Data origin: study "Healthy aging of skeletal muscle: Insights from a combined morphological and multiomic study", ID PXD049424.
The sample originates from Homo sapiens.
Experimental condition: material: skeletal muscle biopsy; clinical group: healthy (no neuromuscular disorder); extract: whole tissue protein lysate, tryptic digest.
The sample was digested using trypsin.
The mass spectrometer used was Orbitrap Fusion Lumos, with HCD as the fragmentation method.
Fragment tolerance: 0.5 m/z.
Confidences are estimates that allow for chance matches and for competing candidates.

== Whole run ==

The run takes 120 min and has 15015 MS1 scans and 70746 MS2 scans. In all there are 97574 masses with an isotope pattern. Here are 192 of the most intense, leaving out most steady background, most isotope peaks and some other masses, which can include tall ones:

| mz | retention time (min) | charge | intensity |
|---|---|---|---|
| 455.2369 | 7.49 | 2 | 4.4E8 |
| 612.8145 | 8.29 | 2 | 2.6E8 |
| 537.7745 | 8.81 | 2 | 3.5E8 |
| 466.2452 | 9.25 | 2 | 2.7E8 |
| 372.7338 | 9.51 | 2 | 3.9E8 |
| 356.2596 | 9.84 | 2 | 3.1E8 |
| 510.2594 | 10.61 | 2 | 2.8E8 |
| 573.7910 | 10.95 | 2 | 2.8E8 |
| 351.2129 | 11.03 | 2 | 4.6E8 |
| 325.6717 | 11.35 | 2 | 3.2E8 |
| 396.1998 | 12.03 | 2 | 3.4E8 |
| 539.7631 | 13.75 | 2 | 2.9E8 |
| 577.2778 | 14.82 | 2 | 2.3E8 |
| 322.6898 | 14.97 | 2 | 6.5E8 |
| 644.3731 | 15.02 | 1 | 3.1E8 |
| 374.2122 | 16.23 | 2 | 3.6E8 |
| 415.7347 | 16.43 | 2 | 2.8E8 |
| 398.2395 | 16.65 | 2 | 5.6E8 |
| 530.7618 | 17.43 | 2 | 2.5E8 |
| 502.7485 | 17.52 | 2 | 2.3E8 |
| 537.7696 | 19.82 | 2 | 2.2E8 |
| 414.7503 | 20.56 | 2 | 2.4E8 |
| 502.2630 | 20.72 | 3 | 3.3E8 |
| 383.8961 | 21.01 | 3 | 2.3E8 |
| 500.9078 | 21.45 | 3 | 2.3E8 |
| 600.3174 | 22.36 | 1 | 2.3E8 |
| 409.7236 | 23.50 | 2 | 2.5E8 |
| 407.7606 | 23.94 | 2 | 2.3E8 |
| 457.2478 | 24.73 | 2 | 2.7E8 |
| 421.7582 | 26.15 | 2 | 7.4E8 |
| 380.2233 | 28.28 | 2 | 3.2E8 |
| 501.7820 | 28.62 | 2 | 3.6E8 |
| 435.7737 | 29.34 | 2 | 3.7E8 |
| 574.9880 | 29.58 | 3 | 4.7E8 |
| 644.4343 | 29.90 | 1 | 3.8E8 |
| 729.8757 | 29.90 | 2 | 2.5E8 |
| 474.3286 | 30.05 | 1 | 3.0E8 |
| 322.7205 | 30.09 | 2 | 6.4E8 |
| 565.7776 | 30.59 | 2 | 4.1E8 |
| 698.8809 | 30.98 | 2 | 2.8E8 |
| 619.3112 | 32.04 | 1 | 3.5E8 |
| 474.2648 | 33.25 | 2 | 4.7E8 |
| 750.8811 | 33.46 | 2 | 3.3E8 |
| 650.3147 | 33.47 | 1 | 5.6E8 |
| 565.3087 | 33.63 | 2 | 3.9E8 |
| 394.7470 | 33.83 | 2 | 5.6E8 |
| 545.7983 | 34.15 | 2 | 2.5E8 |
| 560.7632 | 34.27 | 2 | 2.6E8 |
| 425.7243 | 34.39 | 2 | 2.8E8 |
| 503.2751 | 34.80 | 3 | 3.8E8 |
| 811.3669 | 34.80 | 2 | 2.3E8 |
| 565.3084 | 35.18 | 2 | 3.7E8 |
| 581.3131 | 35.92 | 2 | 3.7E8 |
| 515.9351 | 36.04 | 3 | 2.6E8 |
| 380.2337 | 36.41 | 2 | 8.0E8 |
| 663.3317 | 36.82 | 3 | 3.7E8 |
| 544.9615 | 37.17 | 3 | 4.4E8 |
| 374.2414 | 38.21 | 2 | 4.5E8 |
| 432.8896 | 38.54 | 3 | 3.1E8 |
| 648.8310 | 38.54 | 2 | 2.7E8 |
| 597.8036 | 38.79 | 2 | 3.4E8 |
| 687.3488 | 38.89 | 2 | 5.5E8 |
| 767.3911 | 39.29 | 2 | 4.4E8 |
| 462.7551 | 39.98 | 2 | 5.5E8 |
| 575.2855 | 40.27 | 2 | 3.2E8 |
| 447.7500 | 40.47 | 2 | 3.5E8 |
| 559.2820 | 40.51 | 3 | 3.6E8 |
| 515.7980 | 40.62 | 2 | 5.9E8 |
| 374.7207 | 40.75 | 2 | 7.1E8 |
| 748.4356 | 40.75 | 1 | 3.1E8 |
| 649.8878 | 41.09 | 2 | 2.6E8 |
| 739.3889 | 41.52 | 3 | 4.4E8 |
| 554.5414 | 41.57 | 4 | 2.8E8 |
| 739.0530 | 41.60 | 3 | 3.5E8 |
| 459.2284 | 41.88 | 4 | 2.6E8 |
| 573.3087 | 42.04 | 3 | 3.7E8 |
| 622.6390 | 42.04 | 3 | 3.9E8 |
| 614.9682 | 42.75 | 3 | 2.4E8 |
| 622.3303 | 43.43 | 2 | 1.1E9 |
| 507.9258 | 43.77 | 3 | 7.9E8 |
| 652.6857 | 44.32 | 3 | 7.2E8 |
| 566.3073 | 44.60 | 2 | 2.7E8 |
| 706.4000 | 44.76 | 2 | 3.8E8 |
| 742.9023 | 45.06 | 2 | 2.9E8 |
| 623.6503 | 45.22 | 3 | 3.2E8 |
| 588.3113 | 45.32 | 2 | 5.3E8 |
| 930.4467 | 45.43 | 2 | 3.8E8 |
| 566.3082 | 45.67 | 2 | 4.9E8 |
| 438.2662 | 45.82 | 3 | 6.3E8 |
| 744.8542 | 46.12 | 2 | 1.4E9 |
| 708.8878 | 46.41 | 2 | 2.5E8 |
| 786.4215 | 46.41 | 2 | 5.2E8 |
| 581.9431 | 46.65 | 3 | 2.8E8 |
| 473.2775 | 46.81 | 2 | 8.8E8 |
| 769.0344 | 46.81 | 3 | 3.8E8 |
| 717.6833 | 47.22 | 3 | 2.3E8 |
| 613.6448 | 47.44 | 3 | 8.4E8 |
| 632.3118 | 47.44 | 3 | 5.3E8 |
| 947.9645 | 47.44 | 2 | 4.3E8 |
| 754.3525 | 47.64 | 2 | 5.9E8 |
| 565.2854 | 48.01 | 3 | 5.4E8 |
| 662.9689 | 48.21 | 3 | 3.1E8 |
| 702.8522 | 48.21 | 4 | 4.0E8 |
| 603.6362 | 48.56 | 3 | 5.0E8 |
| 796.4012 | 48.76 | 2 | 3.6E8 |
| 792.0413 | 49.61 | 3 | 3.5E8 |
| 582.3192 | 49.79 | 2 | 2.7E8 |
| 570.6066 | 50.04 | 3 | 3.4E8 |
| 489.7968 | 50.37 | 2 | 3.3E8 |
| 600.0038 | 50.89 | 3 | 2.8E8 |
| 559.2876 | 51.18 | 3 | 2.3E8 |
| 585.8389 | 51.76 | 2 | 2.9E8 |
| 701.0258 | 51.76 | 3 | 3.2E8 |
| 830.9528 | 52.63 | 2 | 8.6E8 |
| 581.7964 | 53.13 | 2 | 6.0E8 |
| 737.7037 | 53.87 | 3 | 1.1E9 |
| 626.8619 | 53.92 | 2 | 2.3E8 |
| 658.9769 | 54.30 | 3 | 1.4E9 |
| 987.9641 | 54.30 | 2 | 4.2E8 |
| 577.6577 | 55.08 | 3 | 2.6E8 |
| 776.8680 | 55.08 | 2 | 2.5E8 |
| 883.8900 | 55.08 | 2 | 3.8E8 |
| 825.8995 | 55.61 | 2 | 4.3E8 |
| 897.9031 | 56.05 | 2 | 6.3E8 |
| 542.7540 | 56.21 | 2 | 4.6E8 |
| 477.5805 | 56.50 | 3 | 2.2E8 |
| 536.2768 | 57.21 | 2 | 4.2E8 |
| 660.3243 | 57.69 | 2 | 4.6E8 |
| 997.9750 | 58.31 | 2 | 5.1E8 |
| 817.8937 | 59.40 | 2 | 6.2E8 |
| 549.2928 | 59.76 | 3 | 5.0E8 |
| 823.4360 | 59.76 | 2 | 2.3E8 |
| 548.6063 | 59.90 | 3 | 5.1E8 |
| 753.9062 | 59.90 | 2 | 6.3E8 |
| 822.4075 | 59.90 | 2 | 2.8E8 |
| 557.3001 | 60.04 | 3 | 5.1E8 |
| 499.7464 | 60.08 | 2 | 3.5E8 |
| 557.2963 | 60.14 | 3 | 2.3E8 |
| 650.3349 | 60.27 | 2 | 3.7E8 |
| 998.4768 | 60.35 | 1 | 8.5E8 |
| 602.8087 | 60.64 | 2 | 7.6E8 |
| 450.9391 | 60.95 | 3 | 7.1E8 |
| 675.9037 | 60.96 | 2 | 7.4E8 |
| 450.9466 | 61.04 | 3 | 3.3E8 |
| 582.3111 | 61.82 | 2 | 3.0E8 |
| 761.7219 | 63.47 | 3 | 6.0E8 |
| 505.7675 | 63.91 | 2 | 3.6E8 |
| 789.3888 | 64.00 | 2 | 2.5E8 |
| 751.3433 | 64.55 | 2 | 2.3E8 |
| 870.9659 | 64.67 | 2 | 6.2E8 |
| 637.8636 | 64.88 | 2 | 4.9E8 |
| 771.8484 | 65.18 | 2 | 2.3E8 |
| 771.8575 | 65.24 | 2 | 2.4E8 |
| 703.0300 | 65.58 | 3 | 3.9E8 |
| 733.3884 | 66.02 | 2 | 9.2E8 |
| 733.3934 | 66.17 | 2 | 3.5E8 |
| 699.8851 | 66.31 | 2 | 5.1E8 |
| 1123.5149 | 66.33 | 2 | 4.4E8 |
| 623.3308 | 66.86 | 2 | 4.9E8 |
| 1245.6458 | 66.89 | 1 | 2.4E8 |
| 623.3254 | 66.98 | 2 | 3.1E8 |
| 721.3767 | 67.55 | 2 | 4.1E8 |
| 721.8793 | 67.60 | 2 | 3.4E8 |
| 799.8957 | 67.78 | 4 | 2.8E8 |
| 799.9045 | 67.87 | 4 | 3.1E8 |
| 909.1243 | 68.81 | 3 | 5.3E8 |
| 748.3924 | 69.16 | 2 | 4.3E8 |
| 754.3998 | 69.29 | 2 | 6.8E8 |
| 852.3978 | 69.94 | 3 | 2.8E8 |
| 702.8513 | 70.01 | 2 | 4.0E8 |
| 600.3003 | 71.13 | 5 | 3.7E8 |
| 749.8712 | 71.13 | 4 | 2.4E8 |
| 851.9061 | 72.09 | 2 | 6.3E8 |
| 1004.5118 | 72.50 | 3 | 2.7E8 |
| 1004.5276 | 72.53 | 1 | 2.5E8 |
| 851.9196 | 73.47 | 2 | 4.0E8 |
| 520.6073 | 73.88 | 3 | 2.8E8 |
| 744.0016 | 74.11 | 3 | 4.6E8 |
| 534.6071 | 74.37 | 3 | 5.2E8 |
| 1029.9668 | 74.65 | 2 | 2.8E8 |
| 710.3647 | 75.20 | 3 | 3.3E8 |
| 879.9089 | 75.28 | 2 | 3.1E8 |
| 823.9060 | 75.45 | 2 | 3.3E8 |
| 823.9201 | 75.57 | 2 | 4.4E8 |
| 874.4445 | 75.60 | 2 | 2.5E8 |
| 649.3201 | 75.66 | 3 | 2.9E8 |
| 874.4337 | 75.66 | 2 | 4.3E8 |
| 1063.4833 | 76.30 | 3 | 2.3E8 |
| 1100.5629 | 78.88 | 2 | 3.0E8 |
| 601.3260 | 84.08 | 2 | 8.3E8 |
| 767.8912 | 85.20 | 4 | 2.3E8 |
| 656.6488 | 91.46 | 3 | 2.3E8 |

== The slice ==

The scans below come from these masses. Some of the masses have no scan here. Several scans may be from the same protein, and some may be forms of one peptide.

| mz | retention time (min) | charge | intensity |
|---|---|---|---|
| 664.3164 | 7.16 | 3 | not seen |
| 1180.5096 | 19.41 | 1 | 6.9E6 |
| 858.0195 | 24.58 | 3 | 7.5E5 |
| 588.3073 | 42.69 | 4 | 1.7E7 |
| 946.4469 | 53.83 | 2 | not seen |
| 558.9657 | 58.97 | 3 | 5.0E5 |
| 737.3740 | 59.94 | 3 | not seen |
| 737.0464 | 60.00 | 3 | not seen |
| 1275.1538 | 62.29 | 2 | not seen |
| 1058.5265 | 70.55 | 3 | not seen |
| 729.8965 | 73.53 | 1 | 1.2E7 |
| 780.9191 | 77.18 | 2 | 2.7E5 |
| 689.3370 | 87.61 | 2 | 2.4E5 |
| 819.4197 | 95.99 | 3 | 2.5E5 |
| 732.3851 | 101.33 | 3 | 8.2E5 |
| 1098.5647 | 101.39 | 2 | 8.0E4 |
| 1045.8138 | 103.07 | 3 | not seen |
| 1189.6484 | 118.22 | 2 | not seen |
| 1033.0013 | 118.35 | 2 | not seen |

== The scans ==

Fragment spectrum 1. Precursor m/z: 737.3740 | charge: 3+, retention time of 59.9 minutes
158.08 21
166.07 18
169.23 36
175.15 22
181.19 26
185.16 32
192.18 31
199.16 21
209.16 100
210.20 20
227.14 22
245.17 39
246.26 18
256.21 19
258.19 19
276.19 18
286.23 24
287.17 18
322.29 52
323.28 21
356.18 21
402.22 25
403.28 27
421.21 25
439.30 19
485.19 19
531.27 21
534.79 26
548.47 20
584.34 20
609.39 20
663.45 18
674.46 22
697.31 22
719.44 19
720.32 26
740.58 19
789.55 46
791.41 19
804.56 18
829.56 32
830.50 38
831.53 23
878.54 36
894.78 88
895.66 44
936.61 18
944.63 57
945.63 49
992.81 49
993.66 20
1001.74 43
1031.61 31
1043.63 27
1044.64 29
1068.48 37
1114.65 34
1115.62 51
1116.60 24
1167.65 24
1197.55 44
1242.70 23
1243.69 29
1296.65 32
Identified fragments:
* 175.15 = y1 +R
* 402.22 = y3 +VQ
* 531.27 = y4 +E
* 829.56 = y7 +GLQ
* 944.63 = y8 +D
* 1043.63 = y9 +V
* 1114.65 = y10 +A
* 1243.69 = y11 +Q[Deamidated]
* 1001.74 = y17^2
* 209.16 = b2 +AH
* 322.29 = b3 +L
* 421.21 = b4 +V
* 830.50 = b7 +FDF
* 1167.65 = b10 +HQ[Deamidated]A
* 584.34 = b10^2
* 720.32 = b13^2 +VDG
* 286.23 = y2-NH3
* 403.28 = b4-H2O
* 181.19 = a2
* 831.53 = b7 13C
Likeliest peptide: AHLVFDFHQ[Deamidated]AVDGLQEVQR, 50%; AHLVFDFHQAVDGLQ[Deamidated]EVQR, 30%; AHLVFDFHQAVDGLQEVQR at M+1, 15%
Protein: Adenylosuccinate synthetase isozyme 1 (ADSS1, Q8N142)

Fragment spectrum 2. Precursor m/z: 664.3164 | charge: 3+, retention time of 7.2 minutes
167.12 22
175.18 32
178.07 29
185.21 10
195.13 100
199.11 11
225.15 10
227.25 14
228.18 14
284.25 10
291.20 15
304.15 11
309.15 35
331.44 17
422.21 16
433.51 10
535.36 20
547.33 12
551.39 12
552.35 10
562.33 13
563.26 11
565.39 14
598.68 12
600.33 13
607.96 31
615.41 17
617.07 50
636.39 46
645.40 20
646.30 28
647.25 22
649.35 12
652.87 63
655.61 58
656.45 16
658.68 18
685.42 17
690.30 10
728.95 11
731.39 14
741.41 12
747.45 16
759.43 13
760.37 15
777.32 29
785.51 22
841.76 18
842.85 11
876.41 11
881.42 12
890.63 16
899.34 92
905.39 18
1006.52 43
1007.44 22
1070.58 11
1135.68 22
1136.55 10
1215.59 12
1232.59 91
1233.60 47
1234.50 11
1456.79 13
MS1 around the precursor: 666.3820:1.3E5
Identified fragments:
* 175.18 = y1 +R
* 562.33 = y5
* 690.30 = y6 +Q
* 777.32 = y7 +S
* 905.39 = y8 +Q
* 1006.52 = y9 +T
* 1135.68 = y10 +E
* 1232.59 = y11 +P
* 617.07 = y11^2
* 685.42 = y12^2 +H
* 1456.79 = y13 +S
* 728.95 = y13^2
* 785.51 = y14^2 +L
* 899.34 = y16^2 +NI
* 645.40 = y17^3 +H
* 195.13 = b2 +GH
* 309.15 = b3 +N
* 422.21 = b4 +I
* 535.36 = b5 +L
* 759.43 = b7 +SH
* 607.96 = b11^2
* 760.37 = y7-NH3
* 1215.59 = y11-NH3
* 291.20 = b3-H2O
* 741.41 = b7-H2O
* 167.12 = a2
* 731.39 = a7
* 658.68 = prec-H2O^3
* 1007.44 = y9 13C
* 1136.55 = y10 13C
* 1233.60 = y11 13C
Likeliest peptide: GHNILSHPETQSQNSADR, 99%
Protein: Cardiomyopathy-associated protein 5 (CMYA5, Q8N3K9)

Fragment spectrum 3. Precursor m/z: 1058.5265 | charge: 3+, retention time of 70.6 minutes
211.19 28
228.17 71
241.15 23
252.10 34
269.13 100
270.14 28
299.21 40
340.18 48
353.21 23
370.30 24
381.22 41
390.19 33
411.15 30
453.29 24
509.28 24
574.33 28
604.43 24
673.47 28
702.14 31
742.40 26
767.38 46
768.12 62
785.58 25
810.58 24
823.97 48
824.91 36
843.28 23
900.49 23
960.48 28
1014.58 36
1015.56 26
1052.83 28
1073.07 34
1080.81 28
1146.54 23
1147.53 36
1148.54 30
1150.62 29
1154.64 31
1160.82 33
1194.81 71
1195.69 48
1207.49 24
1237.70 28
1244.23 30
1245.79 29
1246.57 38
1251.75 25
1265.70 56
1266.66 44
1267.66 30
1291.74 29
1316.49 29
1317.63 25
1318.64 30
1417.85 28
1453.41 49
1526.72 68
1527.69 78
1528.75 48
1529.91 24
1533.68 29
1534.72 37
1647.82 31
Identified fragments:
* 381.22 = y3 +FSK
* 509.28 = y4 +Q
* 785.58 = y6 +IY
* 900.49 = y7 +D
* 1146.54 = y9 +MD
* 1316.49 = y11 +GL
* 1526.72 = y13 +PL
* 1244.23 = y22^2
* 1417.85 = y25^2 +AYI
* 1453.41 = y26^2 +A
* 269.13 = b2 +MH
* 340.18 = b3 +A
* 411.15 = b4 +A
* 574.33 = b5 +Y
* 1534.72 = b14
* 768.12 = b14^2
* 1647.82 = b15 +L
* 1014.58 = b19^2
* 1251.75 = b23^2
* 1291.74 = y23-H2O^2
* 241.15 = a2
* 1052.83 = prec-H2O^3
* 1317.63 = y11 13C
* 1527.69 = y13 13C
Likeliest peptide: MHAAYIRPGGVHQ[Deamidated]DLPLGLMDDIYQFSK, 50%; MHAAYIR[Deamidated]PGGVHQDLPLGLMDDIYQFSK, 10%; none of these, 40%
Protein: NADH dehydrogenase [ubiquinone] iron-sulfur protein 2, mitochondrial (NDUFS2, O75306), if the peptide is right

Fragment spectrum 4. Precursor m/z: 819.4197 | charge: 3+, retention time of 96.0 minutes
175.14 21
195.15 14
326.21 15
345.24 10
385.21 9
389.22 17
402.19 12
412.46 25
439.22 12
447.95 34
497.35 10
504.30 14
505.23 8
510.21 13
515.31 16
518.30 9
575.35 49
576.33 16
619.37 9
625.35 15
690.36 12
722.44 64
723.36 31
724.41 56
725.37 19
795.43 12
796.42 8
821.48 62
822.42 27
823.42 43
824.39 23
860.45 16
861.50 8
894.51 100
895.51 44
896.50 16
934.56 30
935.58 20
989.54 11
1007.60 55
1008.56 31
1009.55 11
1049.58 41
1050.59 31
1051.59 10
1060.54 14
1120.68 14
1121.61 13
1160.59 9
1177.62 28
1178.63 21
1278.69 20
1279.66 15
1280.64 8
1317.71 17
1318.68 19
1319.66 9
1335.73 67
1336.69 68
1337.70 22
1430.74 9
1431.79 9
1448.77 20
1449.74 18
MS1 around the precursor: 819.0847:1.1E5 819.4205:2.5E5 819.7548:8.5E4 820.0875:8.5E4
Identified fragments:
* 175.14 = y1 +R
* 389.22 = y3 +VD
* 518.30 = y4 +E
* 575.35 = y5 +G
* 722.44 = y6 +F
* 821.48 = y7 +V
* 934.56 = y8 +I
* 1049.58 = y9 +D
* 1178.63 = y10 +Q[Deamidated]
* 1336.69 = y12 +GT
* 195.15 = b2 +GH
* 326.21 = b3 +M
* 439.22 = b4 +L
* 510.21 = b5 +A
* 625.35 = b6 +D
* 724.41 = b7 +V
* 823.42 = b8 +V
* 412.46 = b8^2
* 894.51 = b9 +A
* 447.95 = b9^2
* 1007.60 = b10 +I
* 504.30 = b10^2
* 1120.68 = b11 +I
* 1177.62 = b12 +G
* 1278.69 = b13 +T
* 1160.59 = y10-H2O
* 1318.68 = y12-H2O
* 989.54 = b10-H2O
* 795.43 = a8
* 576.33 = y5 13C
* 723.36 = y6 13C
* 822.42 = y7 13C
* 824.39 = b8 13C
* 895.51 = b9 13C
* 935.58 = y8 13C
* 1008.56 = b10 13C
* 1050.59 = y9 13C
* 1319.66 = y12-H2O 13C
* 1337.70 = y12 13C
Likeliest peptide: GHMLADVVAIIGTQ[Deamidated]DIVFGEVDR, 95%
Protein: NADH dehydrogenase [ubiquinone] iron-sulfur protein 2, mitochondrial (NDUFS2, O75306)

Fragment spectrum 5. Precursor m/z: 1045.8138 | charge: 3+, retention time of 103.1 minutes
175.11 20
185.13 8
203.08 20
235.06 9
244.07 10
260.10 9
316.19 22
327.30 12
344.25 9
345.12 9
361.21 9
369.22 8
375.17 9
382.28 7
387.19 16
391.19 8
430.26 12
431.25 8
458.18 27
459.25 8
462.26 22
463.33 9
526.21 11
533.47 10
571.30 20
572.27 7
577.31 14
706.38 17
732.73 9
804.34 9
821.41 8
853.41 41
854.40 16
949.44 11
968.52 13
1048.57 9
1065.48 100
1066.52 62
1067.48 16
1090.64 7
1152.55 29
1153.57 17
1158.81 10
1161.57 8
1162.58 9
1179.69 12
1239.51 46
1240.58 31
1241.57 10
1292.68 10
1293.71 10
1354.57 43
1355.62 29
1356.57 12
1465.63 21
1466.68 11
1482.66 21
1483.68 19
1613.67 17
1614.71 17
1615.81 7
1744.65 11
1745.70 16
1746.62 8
Identified fragments:
* 175.11 = y1 +R
* 361.21 = y2 +W
* 462.26 = y3 +T
* 577.31 = y4 +D
* 853.41 = y6 +FE
* 968.52 = y7 +D
* 1065.48 = y8 +P
* 533.47 = y8^2
* 1152.55 = y9 +S
* 1239.51 = y10 +S
* 1354.57 = y11 +D
* 1482.66 = y12 +Q
* 1613.67 = y13 +M
* 1744.65 = y14 +M
* 203.08 = b2 +AM
* 316.19 = b3 +L
* 387.19 = b4 +A
* 458.18 = b5 +A
* 571.30 = b6 +I
* 1179.69 = b11
* 1292.68 = b12 +L
* 344.25 = y2-NH3
* 1465.63 = y12-NH3
* 185.13 = b2-H2O
* 369.22 = b4-H2O
* 1161.57 = b11-H2O
* 1162.58 = b11-NH3
* 430.26 = a5
* 706.38 = y5 or a7
* 949.44 = b9 or b17^2
* 459.25 = b5 13C
* 463.33 = y3 13C
* 572.27 = b6 13C
* 854.40 = y6 13C
* 1066.52 = y8 13C
* 1153.57 = y9 13C
* 1240.58 = y10 13C
* 1293.71 = b12 13C
* 1355.62 = y11 13C
* 1466.68 = y12-NH3 13C
* 1483.68 = y12 13C
* 1614.71 = y13 13C
Likeliest peptide: AMLAAIYNTTELVMMQDSSPDFEDTWR, 99%
Protein: Ubiquinone biosynthesis protein COQ9, mitochondrial (COQ9, O75208)

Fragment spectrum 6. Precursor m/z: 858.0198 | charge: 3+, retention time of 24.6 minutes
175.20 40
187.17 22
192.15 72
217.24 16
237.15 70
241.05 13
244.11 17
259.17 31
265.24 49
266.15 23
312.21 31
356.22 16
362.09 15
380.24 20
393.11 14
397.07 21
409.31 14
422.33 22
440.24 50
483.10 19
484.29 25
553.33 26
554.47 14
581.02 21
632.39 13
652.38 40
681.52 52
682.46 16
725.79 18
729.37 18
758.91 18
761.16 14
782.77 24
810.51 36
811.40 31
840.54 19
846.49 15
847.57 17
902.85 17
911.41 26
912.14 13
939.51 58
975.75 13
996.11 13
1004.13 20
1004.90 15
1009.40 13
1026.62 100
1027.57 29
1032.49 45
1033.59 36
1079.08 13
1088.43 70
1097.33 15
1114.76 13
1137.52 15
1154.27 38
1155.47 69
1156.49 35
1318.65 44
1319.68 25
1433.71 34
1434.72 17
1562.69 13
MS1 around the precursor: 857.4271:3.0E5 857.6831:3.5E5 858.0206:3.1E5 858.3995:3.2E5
Identified fragments:
* 175.20 = y1 +R
* 312.21 = y2 +H
* 440.24 = y3 +Q
* 553.33 = y4 +L
* 681.52 = y5 +Q
* 810.51 = y6 +E
* 939.51 = y7 +E
* 1026.62 = y8 +S
* 1155.47 = y9 +E
* 1318.65 = y10 +Y
* 1433.71 = y11 +D
* 1562.69 = y12 +E
* 846.49 = y13^2 +E
* 975.75 = y15^2 +EE
* 1004.13 = y16^2 +G
* 1032.49 = y17^2 +G
* 1154.27 = y19^2 +DQ
* 265.24 = b2 +YT
* 380.24 = b3 +D
* 1009.40 = b9
* 422.33 = y3-H2O
* 1137.52 = y9-H2O
* 237.15 = a2
* 682.46 = y5 13C
* 1027.57 = y8 13C
* 1156.49 = y9 13C
* 1319.68 = y10 13C
* 1434.72 = y11 13C
Likeliest peptide: YTDQGGEEEEDYESEEQLQHR at M+1, 90%
Protein: Ubiquinone biosynthesis protein COQ9, mitochondrial (COQ9, O75208)

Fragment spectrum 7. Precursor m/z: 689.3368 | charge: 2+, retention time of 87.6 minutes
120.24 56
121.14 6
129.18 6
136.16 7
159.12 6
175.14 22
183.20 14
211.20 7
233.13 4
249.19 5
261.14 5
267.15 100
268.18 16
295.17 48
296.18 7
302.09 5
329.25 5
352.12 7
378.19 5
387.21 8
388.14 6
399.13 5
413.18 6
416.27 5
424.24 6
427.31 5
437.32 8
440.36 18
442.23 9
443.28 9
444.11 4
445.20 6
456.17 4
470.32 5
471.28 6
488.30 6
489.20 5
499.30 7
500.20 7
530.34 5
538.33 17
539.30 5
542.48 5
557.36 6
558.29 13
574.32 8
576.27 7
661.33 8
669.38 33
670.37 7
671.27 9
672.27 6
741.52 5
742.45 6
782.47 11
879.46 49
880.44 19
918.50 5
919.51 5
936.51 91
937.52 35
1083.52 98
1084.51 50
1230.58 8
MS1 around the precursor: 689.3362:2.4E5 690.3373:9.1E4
Identified fragments:
* 175.14 = y1 +R
* 437.32 = y3 +FD
* 538.33 = y4 +T
* 669.38 = y5 +M
* 782.47 = y6 +I
* 879.46 = y7 +P
* 440.36 = y7^2
* 936.51 = y8 +G
* 1083.52 = y9 +F
* 542.48 = y9^2
* 1230.58 = y10 +F
* 295.17 = b2 +FF
* 442.23 = b3 +F
* 499.30 = b4 +G
* 918.50 = y8-H2O
* 424.24 = b3-H2O
* 267.15 = a2
* 471.28 = a4
* 539.30 = y4 13C
* 670.37 = y5 13C
* 880.44 = y7 13C
* 937.52 = y8 13C
* 1084.51 = y9 13C
Likeliest peptide: FFFGPIMTFDR, 99%
Protein: Protein-cysteine N-palmitoyltransferase HHAT-like protein (HHATL, Q9HCP6)

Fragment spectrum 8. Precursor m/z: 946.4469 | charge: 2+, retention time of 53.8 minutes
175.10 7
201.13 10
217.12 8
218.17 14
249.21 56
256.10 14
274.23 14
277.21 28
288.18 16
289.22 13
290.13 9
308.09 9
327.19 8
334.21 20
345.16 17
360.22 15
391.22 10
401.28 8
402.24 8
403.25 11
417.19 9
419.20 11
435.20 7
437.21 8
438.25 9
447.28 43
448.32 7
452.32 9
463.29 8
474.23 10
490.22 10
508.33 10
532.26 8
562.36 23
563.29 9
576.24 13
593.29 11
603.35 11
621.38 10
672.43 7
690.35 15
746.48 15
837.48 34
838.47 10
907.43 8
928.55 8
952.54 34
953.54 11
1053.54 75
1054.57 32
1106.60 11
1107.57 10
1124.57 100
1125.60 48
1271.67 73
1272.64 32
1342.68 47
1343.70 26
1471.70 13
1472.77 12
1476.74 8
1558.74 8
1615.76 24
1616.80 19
Identified fragments:
* 218.17 = y2 +AK
* 289.22 = y3 +A
* 360.22 = y4 +A
* 447.28 = y5 +S
* 562.36 = y6 +D
* 690.35 = y7 +Q
* 837.48 = y8 +F
* 952.54 = y9 +D
* 1053.54 = y10 +T
* 1124.57 = y11 +A
* 1271.67 = y12 +F
* 1342.68 = y13 +A
* 1471.70 = y14 +E
* 1558.74 = y15 +S
* 1615.76 = y16 +G
* 277.21 = b2 +LY
* 334.21 = b3 +G
* 621.38 = b6 +SEA
* 201.13 = y2-NH3
* 672.43 = y7-H2O
* 1106.60 = y11-H2O
* 403.25 = b4-H2O
* 532.26 = b5-H2O
* 603.35 = b6-H2O
* 249.21 = a2
* 593.29 = a6
* 448.32 = y5 13C
* 563.29 = y6 13C
* 838.47 = y8 13C
* 953.54 = y9 13C
* 1054.57 = y10 13C
* 1125.60 = y11 13C
* 1272.64 = y12 13C
* 1343.70 = y13 13C
* 1472.77 = y14 13C
* 1616.80 = y16 13C
Likeliest peptide: LYGSEAFATDFQDSAAAK, 90%
Protein: Alpha-1-antichymotrypsin (SERPINA3, P01011)

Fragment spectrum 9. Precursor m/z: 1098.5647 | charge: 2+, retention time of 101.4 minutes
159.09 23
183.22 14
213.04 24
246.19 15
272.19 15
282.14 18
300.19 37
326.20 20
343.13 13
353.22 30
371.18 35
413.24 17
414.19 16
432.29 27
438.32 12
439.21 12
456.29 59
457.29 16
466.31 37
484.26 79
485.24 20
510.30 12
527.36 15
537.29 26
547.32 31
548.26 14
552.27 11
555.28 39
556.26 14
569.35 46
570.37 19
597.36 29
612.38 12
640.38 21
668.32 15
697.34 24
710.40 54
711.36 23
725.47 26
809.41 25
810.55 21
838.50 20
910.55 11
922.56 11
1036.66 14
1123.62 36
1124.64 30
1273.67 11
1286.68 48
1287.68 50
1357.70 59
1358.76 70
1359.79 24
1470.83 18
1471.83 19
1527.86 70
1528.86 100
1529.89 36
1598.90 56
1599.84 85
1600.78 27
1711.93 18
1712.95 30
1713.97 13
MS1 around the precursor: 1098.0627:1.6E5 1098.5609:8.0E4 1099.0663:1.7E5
Identified fragments:
* 246.19 = y2 +VK
* 432.29 = y3 +W
* 547.32 = y4 +D
* 710.40 = y5 +Y
* 809.41 = y6 +V
* 922.56 = y7 +L
* 1036.66 = y8 +N
* 1123.62 = y9 +S
* 1286.68 = y10 +Y
* 1357.70 = y11 +A
* 1470.83 = y12 +L
* 1527.86 = y13 +G
* 1598.90 = y14 +A
* 1711.93 = y15 +L
* 326.20 = b3 +LPD
* 413.24 = b4 +S
* 484.26 = b5 +A
* 597.36 = b6 +L
* 668.32 = b7 +A
* 725.47 = b8 +G
* 838.50 = b9 +L
* 1273.67 = b13
* 466.31 = b5-H2O
* 183.22 = a2
* 456.29 = a5
* 569.35 = a6
* 640.38 = a7
* 697.34 = a8
* 159.09 = imm. W
* 485.24 = b5 13C
* 548.26 = y4 13C
* 711.36 = y5 13C
* 1124.64 = y9 13C
* 1471.83 = y12 13C
Likeliest peptide: LPDSALAGLAYSNLVYDWVK at M+1, 25%; LPDSALAGLAYSN[Deamidated]LVYDWVK, 15%; none of these, 60%
Protein: Protein-cysteine N-palmitoyltransferase HHAT-like protein (HHATL, Q9HCP6), if the peptide is right

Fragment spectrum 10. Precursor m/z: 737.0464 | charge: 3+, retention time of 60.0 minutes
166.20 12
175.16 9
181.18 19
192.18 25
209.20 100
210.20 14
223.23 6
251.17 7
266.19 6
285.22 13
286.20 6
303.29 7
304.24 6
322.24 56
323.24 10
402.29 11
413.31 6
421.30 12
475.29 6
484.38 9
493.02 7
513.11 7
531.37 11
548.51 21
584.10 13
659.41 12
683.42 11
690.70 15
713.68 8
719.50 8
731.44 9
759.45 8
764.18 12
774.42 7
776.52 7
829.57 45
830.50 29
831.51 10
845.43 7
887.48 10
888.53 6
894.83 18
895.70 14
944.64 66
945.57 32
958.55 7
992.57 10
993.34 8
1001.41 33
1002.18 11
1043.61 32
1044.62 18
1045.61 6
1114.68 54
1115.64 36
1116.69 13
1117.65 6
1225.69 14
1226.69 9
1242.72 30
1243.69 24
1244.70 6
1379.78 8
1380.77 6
Identified fragments:
* 175.16 = y1 +R
* 303.29 = y2 +Q
* 402.29 = y3 +V
* 531.37 = y4 +E
* 266.19 = y4^2
* 659.41 = y5 +Q
* 829.57 = y7 +GL
* 1043.61 = y9 +VD
* 1114.68 = y10 +A
* 1242.72 = y11 +Q
* 1379.78 = y12 +H
* 764.18 = y13^2 +F
* 894.83 = y15^2 +FD
* 1001.41 = y17^2 +LV
* 713.68 = y18^3 +H
* 209.20 = b2 +AH
* 322.24 = b3 +L
* 421.30 = b4 +V
* 683.42 = b6 +FD
* 484.38 = b8^2 +FH
* 548.51 = b9^2 +Q
* 584.10 = b10^2 +A
* 1380.77 = b12 +VD
* 719.50 = b13^2 +G
* 1225.69 = y11-NH3
* 192.18 = b2-NH3
* 181.18 = a2
* 690.70 = y12^2 or b12^2
* 944.64 = y8 or y16^2
* 731.44 = prec-H2O^3
* 1044.62 = y9 13C
* 1115.64 = y10 13C
* 1226.69 = y11-NH3 13C
* 1243.69 = y11 13C
Likeliest peptide: AHLVFDFHQAVDGLQEVQR, 99%
Protein: Adenylosuccinate synthetase isozyme 1 (ADSS1, Q8N142)

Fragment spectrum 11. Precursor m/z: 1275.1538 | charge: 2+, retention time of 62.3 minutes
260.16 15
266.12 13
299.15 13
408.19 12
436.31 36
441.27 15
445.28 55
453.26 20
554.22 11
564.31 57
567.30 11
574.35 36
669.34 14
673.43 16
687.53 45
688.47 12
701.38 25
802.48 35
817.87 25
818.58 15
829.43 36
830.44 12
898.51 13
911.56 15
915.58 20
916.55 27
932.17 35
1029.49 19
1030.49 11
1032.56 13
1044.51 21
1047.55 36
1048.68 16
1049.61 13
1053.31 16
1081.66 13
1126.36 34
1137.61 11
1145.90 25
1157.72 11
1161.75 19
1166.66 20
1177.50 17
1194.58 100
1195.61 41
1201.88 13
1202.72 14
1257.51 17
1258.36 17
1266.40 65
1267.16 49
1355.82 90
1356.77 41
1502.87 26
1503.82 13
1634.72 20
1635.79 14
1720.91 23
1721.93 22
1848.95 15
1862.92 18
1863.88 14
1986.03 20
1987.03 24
Identified fragments:
* 260.16 = y2 +LK
* 445.28 = y4 +GQ
* 574.35 = y5 +E
* 687.53 = y6 +I
* 802.48 = y7 +D
* 915.58 = y8 +I
* 1044.51 = y9 +E
* 1157.72 = y10 +L
* 1355.82 = y12 +PT
* 1502.87 = y13 +F
* 1720.91 = y15 +SM
* 1848.95 = y16 +Q
* 1986.03 = y17 +H
* 1126.36 = y19^2 +HQ
* 1161.75 = y20^2 +A
* 299.15 = b3 +NLA
* 436.31 = b4 +H
* 564.31 = b5 +Q
* 701.38 = b6 +H
* 829.43 = b7 +Q
* 916.55 = b8 +S
* 1047.55 = b9 +M
* 1194.58 = b10 +F
* 1634.72 = b14
* 1862.92 = b16 +ID
* 932.17 = b16^2
* 1081.66 = b19^2 +IEG
* 1029.49 = b9-H2O
* 1177.50 = b10-NH3
* 408.19 = a4
* 673.43 = a6
* 1166.66 = a10
* 669.34 = y6-H2O or y12-H2O^2
* 817.87 = b14^2 or y14^2
* 898.51 = b8-H2O or y8-NH3
* 1266.40 = prec-H2O^2
* 688.47 = y6 13C
* 830.44 = b7 13C
* 1048.68 = b9 13C
* 1195.61 = b10 13C
* 1356.77 = y12 13C
* 1503.82 = y13 13C
* 1635.79 = b14 13C
* 1721.93 = y15 13C
* 1863.88 = b16 13C
* 1987.03 = y17 13C
Likeliest peptide: NLAHQHQSMFPTLEIDIEGQLK, 90%
Protein: Adenylosuccinate synthetase isozyme 1 (ADSS1, Q8N142)

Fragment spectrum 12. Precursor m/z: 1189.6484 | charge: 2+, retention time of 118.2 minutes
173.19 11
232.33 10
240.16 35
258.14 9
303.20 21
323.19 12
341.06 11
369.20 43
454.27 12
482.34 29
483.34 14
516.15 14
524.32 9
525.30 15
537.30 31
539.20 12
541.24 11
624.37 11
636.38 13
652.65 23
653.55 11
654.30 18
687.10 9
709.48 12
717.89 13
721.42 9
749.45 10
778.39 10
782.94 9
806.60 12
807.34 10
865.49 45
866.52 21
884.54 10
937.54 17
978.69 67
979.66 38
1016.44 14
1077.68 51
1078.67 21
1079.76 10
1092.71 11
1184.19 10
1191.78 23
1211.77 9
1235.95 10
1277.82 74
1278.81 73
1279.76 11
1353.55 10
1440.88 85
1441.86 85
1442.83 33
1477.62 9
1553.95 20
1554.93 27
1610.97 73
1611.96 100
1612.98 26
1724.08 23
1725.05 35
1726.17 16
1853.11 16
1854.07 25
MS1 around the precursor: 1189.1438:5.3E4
Identified fragments:
* 232.33 = y2 +GR
* 303.20 = y3 +A
* 537.30 = y5 +AY
* 721.42 = y7 +AL
* 778.39 = y8 +G
* 865.49 = y9 +S
* 978.69 = y10 +L
* 1077.68 = y11 +V
* 1277.82 = y13 +SL
* 1440.88 = y14 +Y
* 1553.95 = y15 +L
* 1610.97 = y16 +G
* 1724.08 = y17 +L
* 1853.11 = y18 +E
* 173.19 = b2 +TA
* 454.27 = b5 +LPA
* 525.30 = b6 +A
* 654.30 = b7 +E
* 937.54 = b10 +LGL
* 636.38 = b7-H2O
* 749.45 = b8-H2O
* 806.60 = b9-H2O
* 258.14 = a3
* 866.52 = y9 13C
* 979.66 = y10 13C
* 1078.67 = y11 13C
* 1278.81 = y13 13C
* 1441.86 = y14 13C
Likeliest peptide: TALPAAELGLYSLVLSGALAYAGR at M+1, 65%; none of these, 35%
Protein: Protein-cysteine N-palmitoyltransferase HHAT-like protein (HHATL, Q9HCP6), if the peptide is right

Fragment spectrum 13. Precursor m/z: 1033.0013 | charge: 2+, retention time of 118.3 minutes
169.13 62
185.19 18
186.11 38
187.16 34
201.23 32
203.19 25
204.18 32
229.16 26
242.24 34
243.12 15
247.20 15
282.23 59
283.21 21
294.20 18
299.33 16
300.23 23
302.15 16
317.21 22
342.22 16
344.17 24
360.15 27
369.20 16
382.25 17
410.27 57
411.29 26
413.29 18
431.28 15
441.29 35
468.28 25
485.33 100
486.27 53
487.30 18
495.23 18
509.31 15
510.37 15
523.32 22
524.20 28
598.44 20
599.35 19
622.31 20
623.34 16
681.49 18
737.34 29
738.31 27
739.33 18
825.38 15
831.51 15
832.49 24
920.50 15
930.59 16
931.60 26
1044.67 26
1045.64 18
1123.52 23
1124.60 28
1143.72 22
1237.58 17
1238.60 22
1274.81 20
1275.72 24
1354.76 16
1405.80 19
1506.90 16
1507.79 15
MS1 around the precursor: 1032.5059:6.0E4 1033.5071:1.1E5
Identified fragments:
* 294.20 = y2 +FK
* 441.29 = y3 +F
* 832.49 = y6 +N[Deamidated]YI
* 931.60 = y7 +V
* 1044.67 = y8 +L
* 1143.72 = y9 +V
* 1274.81 = y10 +M
* 1405.80 = y11 +M
* 1506.90 = y12 +T
* 229.16 = b2 +DL
* 344.17 = b3 +D
* 431.28 = b4 +S
* 413.29 = b4-H2O
* 201.23 = a2
* 1045.64 = y8 13C
* 1507.79 = y12 13C
Likeliest peptide: DLDSQTMMVLVN[Deamidated]YIFFK, 90%
Protein: Alpha-1-antichymotrypsin (SERPINA3, P01011)

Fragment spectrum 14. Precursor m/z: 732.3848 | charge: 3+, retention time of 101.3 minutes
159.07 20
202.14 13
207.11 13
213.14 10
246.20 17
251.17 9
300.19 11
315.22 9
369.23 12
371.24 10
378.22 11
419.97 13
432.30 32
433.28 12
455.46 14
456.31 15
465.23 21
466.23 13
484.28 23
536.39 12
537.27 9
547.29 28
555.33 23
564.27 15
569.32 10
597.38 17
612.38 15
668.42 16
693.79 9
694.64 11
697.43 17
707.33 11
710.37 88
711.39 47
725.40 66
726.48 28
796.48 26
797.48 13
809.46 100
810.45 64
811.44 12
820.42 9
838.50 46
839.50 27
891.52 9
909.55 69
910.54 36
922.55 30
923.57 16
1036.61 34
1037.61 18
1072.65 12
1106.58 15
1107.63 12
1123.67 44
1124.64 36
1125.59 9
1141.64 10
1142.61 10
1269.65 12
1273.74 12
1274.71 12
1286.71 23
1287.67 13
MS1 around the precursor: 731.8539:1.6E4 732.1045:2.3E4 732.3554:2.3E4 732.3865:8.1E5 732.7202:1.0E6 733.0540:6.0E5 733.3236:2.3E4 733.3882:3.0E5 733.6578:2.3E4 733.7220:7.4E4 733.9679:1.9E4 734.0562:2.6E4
Identified fragments:
* 246.20 = y2 +VK
* 432.30 = y3 +W
* 547.29 = y4 +D
* 710.37 = y5 +Y
* 809.46 = y6 +V
* 922.55 = y7 +L
* 1036.61 = y8 +N
* 1123.67 = y9 +S
* 1286.71 = y10 +Y
* 484.28 = b5
* 597.38 = b6 +L
* 668.42 = b7 +A
* 725.40 = b8 +G
* 838.50 = b9 +L
* 909.55 = b10 +A
* 455.46 = b10^2
* 1072.65 = b11 +Y
* 1273.74 = b13 +SN
* 693.79 = b14^2 +L
* 1106.58 = y9-NH3
* 1269.65 = y10-NH3
* 707.33 = b8-H2O
* 820.42 = b9-H2O
* 891.52 = b10-H2O
* 1141.64 = b12-H2O
* 456.31 = a5
* 569.32 = a6
* 697.43 = a8
* 159.07 = imm. W
* 433.28 = y3 13C
* 711.39 = y5 13C
* 726.48 = b8 13C
* 810.45 = y6 13C
* 839.50 = b9 13C
* 910.54 = b10 13C
* 923.57 = y7 13C
* 1037.61 = y8 13C
* 1107.63 = y9-NH3 13C
* 1124.64 = y9 13C
* 1274.71 = b13 13C
* 1287.67 = y10 13C
Likeliest peptide: LPDSALAGLAYSNLVYDWVK, 99%
Protein: Protein-cysteine N-palmitoyltransferase HHAT-like protein (HHATL, Q9HCP6)

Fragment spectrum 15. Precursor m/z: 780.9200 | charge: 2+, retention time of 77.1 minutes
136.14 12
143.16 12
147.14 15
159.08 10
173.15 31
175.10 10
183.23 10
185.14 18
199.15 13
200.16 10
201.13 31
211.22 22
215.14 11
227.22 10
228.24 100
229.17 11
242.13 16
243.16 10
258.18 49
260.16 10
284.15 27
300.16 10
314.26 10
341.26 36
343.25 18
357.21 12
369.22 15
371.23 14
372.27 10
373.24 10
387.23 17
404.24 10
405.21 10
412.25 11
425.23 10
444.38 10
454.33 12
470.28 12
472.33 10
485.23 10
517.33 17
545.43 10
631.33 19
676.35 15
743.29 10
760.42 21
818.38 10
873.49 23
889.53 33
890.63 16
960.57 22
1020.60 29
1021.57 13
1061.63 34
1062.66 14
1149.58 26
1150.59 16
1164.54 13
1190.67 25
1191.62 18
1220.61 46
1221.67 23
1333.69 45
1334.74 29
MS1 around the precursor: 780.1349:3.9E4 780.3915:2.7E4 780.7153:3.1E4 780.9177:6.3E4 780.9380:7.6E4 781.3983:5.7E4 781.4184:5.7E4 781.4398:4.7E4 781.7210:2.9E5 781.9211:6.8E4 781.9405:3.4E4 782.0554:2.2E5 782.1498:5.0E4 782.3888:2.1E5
Identified fragments:
* 147.14 = y1 +K
* 404.24 = y3 +QE
* 517.33 = y4 +L
* 631.33 = y5 +N
* 760.42 = y6 +E
* 873.49 = y7 +L
* 1020.60 = y8 +F
* 1149.58 = y9 +E
* 1220.61 = y10 +A
* 1333.69 = y11 +L
* 228.24 = b2 +VQ
* 341.26 = b3 +L
* 412.25 = b4 +A
* 258.18 = y2-H2O
* 387.23 = y3-NH3
* 211.22 = b2-NH3
* 1021.57 = y8 13C
* 1150.59 = y9 13C
* 1221.67 = y10 13C
* 1334.74 = y11 13C
Likeliest peptide: VQLAEFLENLQEK, 99%
Protein: Cardiomyopathy-associated protein 5 (CMYA5, Q8N3K9)

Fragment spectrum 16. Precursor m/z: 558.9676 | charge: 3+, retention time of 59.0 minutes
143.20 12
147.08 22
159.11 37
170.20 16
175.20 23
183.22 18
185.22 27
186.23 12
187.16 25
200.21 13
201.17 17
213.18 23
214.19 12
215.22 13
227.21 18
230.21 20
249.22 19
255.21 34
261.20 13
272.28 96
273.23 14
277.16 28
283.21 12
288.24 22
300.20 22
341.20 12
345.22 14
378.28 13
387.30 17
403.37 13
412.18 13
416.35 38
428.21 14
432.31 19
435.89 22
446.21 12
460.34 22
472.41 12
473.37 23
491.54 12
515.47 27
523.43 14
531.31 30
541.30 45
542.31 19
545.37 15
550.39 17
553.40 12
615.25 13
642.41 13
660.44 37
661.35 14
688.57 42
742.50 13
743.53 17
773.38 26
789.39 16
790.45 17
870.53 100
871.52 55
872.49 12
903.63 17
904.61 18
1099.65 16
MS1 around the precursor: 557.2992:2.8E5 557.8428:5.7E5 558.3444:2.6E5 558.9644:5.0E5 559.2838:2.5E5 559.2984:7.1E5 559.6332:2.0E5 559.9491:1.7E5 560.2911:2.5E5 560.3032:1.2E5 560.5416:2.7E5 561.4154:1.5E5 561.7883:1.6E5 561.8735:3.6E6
Identified fragments:
* 147.08 = y1 +K
* 416.35 = y3 +IR
* 531.31 = y4 +D
* 660.44 = y5 +E
* 773.38 = y6 +L
* 387.30 = y6^2
* 870.53 = y7 +P
* 435.89 = y7^2
* 1099.65 = y9 +TQ
* 550.39 = y9^2
* 688.57 = y11^2 +FE
* 300.20 = b2 +WI
* 403.37 = b6^2
* 642.41 = y5-H2O
* 541.30 = y9-H2O^2
* 272.28 = a2
* 159.11 = imm. W
* 661.35 = y5 13C
* 871.52 = y7 13C
Likeliest peptide: WIFETQPLEDIRK, 99%
Protein: Xin actin-binding repeat-containing protein 2 (XIRP2, A4UGR9)

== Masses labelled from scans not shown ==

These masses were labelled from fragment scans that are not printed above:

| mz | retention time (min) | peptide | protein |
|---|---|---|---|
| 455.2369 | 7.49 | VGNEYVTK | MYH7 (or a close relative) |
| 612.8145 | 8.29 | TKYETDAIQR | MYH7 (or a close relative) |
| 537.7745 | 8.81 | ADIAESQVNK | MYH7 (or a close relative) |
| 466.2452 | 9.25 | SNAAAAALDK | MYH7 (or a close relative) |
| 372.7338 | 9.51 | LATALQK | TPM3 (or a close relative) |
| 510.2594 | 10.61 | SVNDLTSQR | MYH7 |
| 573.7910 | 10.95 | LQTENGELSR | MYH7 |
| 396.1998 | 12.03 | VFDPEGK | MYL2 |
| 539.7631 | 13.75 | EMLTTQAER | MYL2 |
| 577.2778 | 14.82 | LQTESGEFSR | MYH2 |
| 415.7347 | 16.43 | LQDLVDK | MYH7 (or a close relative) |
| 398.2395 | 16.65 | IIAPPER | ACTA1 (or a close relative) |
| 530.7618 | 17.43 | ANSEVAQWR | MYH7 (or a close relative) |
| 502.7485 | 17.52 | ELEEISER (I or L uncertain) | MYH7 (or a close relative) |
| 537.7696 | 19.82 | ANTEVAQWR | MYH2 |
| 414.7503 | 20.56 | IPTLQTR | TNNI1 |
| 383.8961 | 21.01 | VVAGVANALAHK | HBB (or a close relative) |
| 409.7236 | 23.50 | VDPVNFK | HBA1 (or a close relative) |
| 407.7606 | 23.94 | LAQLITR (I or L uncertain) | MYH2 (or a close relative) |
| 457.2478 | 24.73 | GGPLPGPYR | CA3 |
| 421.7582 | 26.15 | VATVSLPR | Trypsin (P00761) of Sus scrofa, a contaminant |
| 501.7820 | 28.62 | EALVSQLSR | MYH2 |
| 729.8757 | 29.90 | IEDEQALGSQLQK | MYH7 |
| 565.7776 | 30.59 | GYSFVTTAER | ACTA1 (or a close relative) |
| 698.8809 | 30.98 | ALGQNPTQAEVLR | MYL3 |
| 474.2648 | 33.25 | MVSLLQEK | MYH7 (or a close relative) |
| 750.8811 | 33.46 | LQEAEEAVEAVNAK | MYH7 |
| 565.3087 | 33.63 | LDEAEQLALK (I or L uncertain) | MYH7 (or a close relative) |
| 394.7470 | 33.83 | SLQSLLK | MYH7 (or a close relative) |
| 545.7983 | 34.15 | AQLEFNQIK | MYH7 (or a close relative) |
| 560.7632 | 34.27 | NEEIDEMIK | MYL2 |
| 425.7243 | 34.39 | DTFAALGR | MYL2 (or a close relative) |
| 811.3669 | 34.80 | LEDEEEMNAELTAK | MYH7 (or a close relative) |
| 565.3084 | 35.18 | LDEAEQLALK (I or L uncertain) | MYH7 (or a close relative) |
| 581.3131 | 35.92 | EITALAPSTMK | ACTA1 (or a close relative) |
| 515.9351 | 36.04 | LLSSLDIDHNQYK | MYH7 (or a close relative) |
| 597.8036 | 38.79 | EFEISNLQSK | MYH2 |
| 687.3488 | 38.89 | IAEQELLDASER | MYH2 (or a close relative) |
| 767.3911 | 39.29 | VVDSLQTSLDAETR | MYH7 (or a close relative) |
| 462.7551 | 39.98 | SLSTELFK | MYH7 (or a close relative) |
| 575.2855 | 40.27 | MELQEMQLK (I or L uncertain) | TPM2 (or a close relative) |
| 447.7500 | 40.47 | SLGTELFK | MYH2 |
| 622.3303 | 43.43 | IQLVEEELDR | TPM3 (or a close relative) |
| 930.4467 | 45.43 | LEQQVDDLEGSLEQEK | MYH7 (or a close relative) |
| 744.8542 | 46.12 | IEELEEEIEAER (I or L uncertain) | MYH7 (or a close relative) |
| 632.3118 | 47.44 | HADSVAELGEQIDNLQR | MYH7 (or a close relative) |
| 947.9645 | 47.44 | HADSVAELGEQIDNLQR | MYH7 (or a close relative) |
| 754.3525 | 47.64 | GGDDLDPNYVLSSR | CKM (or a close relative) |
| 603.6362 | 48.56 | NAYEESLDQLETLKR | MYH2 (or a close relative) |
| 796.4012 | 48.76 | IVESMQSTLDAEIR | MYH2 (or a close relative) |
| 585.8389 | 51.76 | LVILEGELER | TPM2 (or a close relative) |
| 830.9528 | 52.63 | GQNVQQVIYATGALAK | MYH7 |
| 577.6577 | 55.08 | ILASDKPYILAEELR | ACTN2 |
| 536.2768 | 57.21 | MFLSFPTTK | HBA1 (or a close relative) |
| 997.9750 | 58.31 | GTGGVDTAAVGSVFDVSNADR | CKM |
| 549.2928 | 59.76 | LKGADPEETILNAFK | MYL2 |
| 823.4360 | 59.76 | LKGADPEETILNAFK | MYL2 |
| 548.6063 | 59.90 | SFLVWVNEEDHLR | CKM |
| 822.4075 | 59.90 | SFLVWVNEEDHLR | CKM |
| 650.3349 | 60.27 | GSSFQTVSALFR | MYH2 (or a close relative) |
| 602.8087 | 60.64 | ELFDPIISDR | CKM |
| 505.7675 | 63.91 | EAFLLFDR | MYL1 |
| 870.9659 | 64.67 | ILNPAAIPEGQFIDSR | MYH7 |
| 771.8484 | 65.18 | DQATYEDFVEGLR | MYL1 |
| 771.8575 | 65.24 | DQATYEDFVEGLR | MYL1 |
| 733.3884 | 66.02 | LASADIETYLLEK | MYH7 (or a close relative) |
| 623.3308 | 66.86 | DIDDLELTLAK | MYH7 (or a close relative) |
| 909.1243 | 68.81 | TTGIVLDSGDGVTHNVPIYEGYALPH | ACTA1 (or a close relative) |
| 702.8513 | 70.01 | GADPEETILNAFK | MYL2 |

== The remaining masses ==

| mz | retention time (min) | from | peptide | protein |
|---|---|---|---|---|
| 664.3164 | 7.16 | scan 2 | GHNILSHPETQSQNSADR | CMYA5 |
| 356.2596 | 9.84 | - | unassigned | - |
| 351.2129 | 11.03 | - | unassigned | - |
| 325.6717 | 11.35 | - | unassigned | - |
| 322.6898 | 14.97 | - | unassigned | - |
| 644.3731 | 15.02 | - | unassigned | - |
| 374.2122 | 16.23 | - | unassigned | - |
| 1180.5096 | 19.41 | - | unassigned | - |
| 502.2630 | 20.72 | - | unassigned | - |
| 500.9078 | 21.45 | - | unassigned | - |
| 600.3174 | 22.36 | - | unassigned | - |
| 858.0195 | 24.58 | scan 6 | YTDQGGEEEEDYESEEQLQHR at M+1 | COQ9 |
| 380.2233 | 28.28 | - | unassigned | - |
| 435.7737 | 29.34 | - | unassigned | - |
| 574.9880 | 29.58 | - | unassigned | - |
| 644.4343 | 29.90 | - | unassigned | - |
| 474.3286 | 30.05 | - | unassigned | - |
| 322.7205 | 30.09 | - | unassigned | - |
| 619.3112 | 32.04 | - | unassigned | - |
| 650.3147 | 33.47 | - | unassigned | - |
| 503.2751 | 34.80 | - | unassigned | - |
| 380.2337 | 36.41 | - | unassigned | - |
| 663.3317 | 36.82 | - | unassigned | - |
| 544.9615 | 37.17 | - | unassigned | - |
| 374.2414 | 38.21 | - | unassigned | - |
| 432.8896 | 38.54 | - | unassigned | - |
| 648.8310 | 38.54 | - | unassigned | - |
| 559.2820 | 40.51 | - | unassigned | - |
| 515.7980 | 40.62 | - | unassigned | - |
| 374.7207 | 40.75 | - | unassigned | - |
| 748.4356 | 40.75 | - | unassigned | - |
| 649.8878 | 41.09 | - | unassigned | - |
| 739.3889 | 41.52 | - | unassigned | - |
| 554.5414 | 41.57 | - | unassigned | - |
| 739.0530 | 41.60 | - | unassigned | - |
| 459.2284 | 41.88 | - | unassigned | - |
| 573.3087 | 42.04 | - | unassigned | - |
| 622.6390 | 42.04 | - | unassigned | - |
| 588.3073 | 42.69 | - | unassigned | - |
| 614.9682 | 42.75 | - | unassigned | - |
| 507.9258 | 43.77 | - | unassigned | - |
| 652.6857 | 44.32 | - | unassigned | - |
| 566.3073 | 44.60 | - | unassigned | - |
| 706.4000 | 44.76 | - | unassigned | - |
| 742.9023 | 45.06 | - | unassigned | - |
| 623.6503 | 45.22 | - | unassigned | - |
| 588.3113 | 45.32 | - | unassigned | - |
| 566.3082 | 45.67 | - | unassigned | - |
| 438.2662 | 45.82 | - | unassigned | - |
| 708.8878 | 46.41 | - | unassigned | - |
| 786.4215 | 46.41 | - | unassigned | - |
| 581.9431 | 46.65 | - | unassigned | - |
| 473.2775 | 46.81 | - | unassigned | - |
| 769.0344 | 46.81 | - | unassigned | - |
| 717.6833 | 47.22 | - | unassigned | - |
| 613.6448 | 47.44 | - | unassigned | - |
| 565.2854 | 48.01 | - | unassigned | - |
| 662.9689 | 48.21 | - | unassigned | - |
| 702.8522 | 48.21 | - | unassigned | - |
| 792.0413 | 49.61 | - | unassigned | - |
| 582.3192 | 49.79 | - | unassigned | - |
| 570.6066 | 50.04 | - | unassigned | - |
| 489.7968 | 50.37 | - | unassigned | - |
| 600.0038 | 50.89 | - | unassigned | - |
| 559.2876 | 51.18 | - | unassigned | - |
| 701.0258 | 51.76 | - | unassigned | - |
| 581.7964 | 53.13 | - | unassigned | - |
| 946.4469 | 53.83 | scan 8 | LYGSEAFATDFQDSAAAK | SERPINA3 |
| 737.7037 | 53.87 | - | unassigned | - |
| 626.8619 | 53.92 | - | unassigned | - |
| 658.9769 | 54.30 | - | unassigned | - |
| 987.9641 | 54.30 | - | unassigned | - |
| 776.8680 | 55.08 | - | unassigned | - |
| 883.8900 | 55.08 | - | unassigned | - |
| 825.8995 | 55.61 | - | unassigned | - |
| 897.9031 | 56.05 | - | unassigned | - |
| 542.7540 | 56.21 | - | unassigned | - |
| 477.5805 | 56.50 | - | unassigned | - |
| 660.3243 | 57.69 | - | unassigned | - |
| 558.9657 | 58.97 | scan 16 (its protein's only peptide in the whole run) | WIFETQPLEDIRK | XIRP2 (rests on one peptide) |
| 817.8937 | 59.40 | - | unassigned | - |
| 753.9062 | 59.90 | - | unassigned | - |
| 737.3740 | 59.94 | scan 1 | AHLVFDFHQ[Deamidated]AVDGLQEVQR (modification uncertain) | ADSS1 |
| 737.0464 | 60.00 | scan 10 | AHLVFDFHQAVDGLQEVQR | ADSS1 |
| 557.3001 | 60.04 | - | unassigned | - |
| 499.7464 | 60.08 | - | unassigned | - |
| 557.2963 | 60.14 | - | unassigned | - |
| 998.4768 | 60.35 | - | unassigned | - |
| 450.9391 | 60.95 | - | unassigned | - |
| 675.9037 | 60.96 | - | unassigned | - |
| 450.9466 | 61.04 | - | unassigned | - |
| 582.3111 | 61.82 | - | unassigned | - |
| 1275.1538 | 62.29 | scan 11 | NLAHQHQSMFPTLEIDIEGQLK | ADSS1 |
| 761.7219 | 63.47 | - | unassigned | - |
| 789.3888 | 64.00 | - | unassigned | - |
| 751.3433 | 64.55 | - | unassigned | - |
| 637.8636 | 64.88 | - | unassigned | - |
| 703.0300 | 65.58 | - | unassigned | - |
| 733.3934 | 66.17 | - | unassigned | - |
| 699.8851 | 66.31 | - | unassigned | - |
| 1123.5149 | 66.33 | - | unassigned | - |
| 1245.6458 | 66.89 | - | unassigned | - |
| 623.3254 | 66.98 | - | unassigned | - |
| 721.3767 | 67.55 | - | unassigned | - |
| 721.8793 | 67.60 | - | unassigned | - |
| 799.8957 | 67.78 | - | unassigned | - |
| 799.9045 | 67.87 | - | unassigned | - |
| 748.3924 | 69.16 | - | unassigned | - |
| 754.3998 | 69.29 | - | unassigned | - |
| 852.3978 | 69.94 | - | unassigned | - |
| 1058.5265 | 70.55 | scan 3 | MHAAYIRPGGVHQ[Deamidated]DLPLGLMDDIYQFSK (uncertain) | NDUFS2, if the peptide is right |
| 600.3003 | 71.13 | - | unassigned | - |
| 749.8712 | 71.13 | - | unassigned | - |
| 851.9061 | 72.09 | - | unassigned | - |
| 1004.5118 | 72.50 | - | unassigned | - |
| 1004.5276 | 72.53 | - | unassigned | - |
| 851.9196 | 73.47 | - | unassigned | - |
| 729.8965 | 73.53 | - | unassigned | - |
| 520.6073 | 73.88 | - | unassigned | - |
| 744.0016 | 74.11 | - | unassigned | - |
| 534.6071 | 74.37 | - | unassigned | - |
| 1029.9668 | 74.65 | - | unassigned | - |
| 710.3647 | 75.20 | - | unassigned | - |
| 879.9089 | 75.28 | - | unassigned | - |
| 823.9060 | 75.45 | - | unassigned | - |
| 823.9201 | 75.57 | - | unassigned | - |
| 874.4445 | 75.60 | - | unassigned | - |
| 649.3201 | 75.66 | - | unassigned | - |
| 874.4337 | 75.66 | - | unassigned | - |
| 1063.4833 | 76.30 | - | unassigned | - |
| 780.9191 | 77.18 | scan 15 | VQLAEFLENLQEK | CMYA5 |
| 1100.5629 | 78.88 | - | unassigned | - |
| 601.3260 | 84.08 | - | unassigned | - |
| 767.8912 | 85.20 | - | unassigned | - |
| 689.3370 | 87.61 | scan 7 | FFFGPIMTFDR | HHATL |
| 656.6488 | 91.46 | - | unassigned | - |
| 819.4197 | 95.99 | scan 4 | GHMLADVVAIIGTQ[Deamidated]DIVFGEVDR | NDUFS2 |
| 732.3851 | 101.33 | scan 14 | LPDSALAGLAYSNLVYDWVK | HHATL |
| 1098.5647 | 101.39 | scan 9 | LPDSALAGLAYSNLVYDWVK at M+1 (only a guess) | HHATL, if the peptide is right |
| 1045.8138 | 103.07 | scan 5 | AMLAAIYNTTELVMMQDSSPDFEDTWR | COQ9 |
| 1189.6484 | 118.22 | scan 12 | TALPAAELGLYSLVLSGALAYAGR at M+1 (uncertain) | HHATL, if the peptide is right |
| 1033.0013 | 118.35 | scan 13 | DLDSQTMMVLVN[Deamidated]YIFFK | SERPINA3 |

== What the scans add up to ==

- Scans 1, 10 and 11: 2 peptides of Adenylosuccinate synthetase isozyme 1 (ADSS1, Q8N142). These scans cover residues 134-152 and 198-219 of its 457 residues.
- Scans 2 and 15: 2 peptides of Cardiomyopathy-associated protein 5 (CMYA5, Q8N3K9). These scans cover residues 3121-3138 and 3547-3559 of its 4069 residues.
- Scans 5 and 6: 2 peptides of Ubiquinone biosynthesis protein COQ9, mitochondrial (COQ9, O75208). These scans cover residues 82-102 and 245-271 of its 318 residues.
- Scans 7 and 14: 2 peptides of Protein-cysteine N-palmitoyltransferase HHAT-like protein (HHATL, Q9HCP6). These scans cover residues 217-227 and 283-302 of its 504 residues. Scans 9 and 12 may belong here too.
- Scans 8 and 13: 2 peptides of Alpha-1-antichymotrypsin (SERPINA3, P01011). These scans cover residues 160-177 and 198-214 of its 423 residues.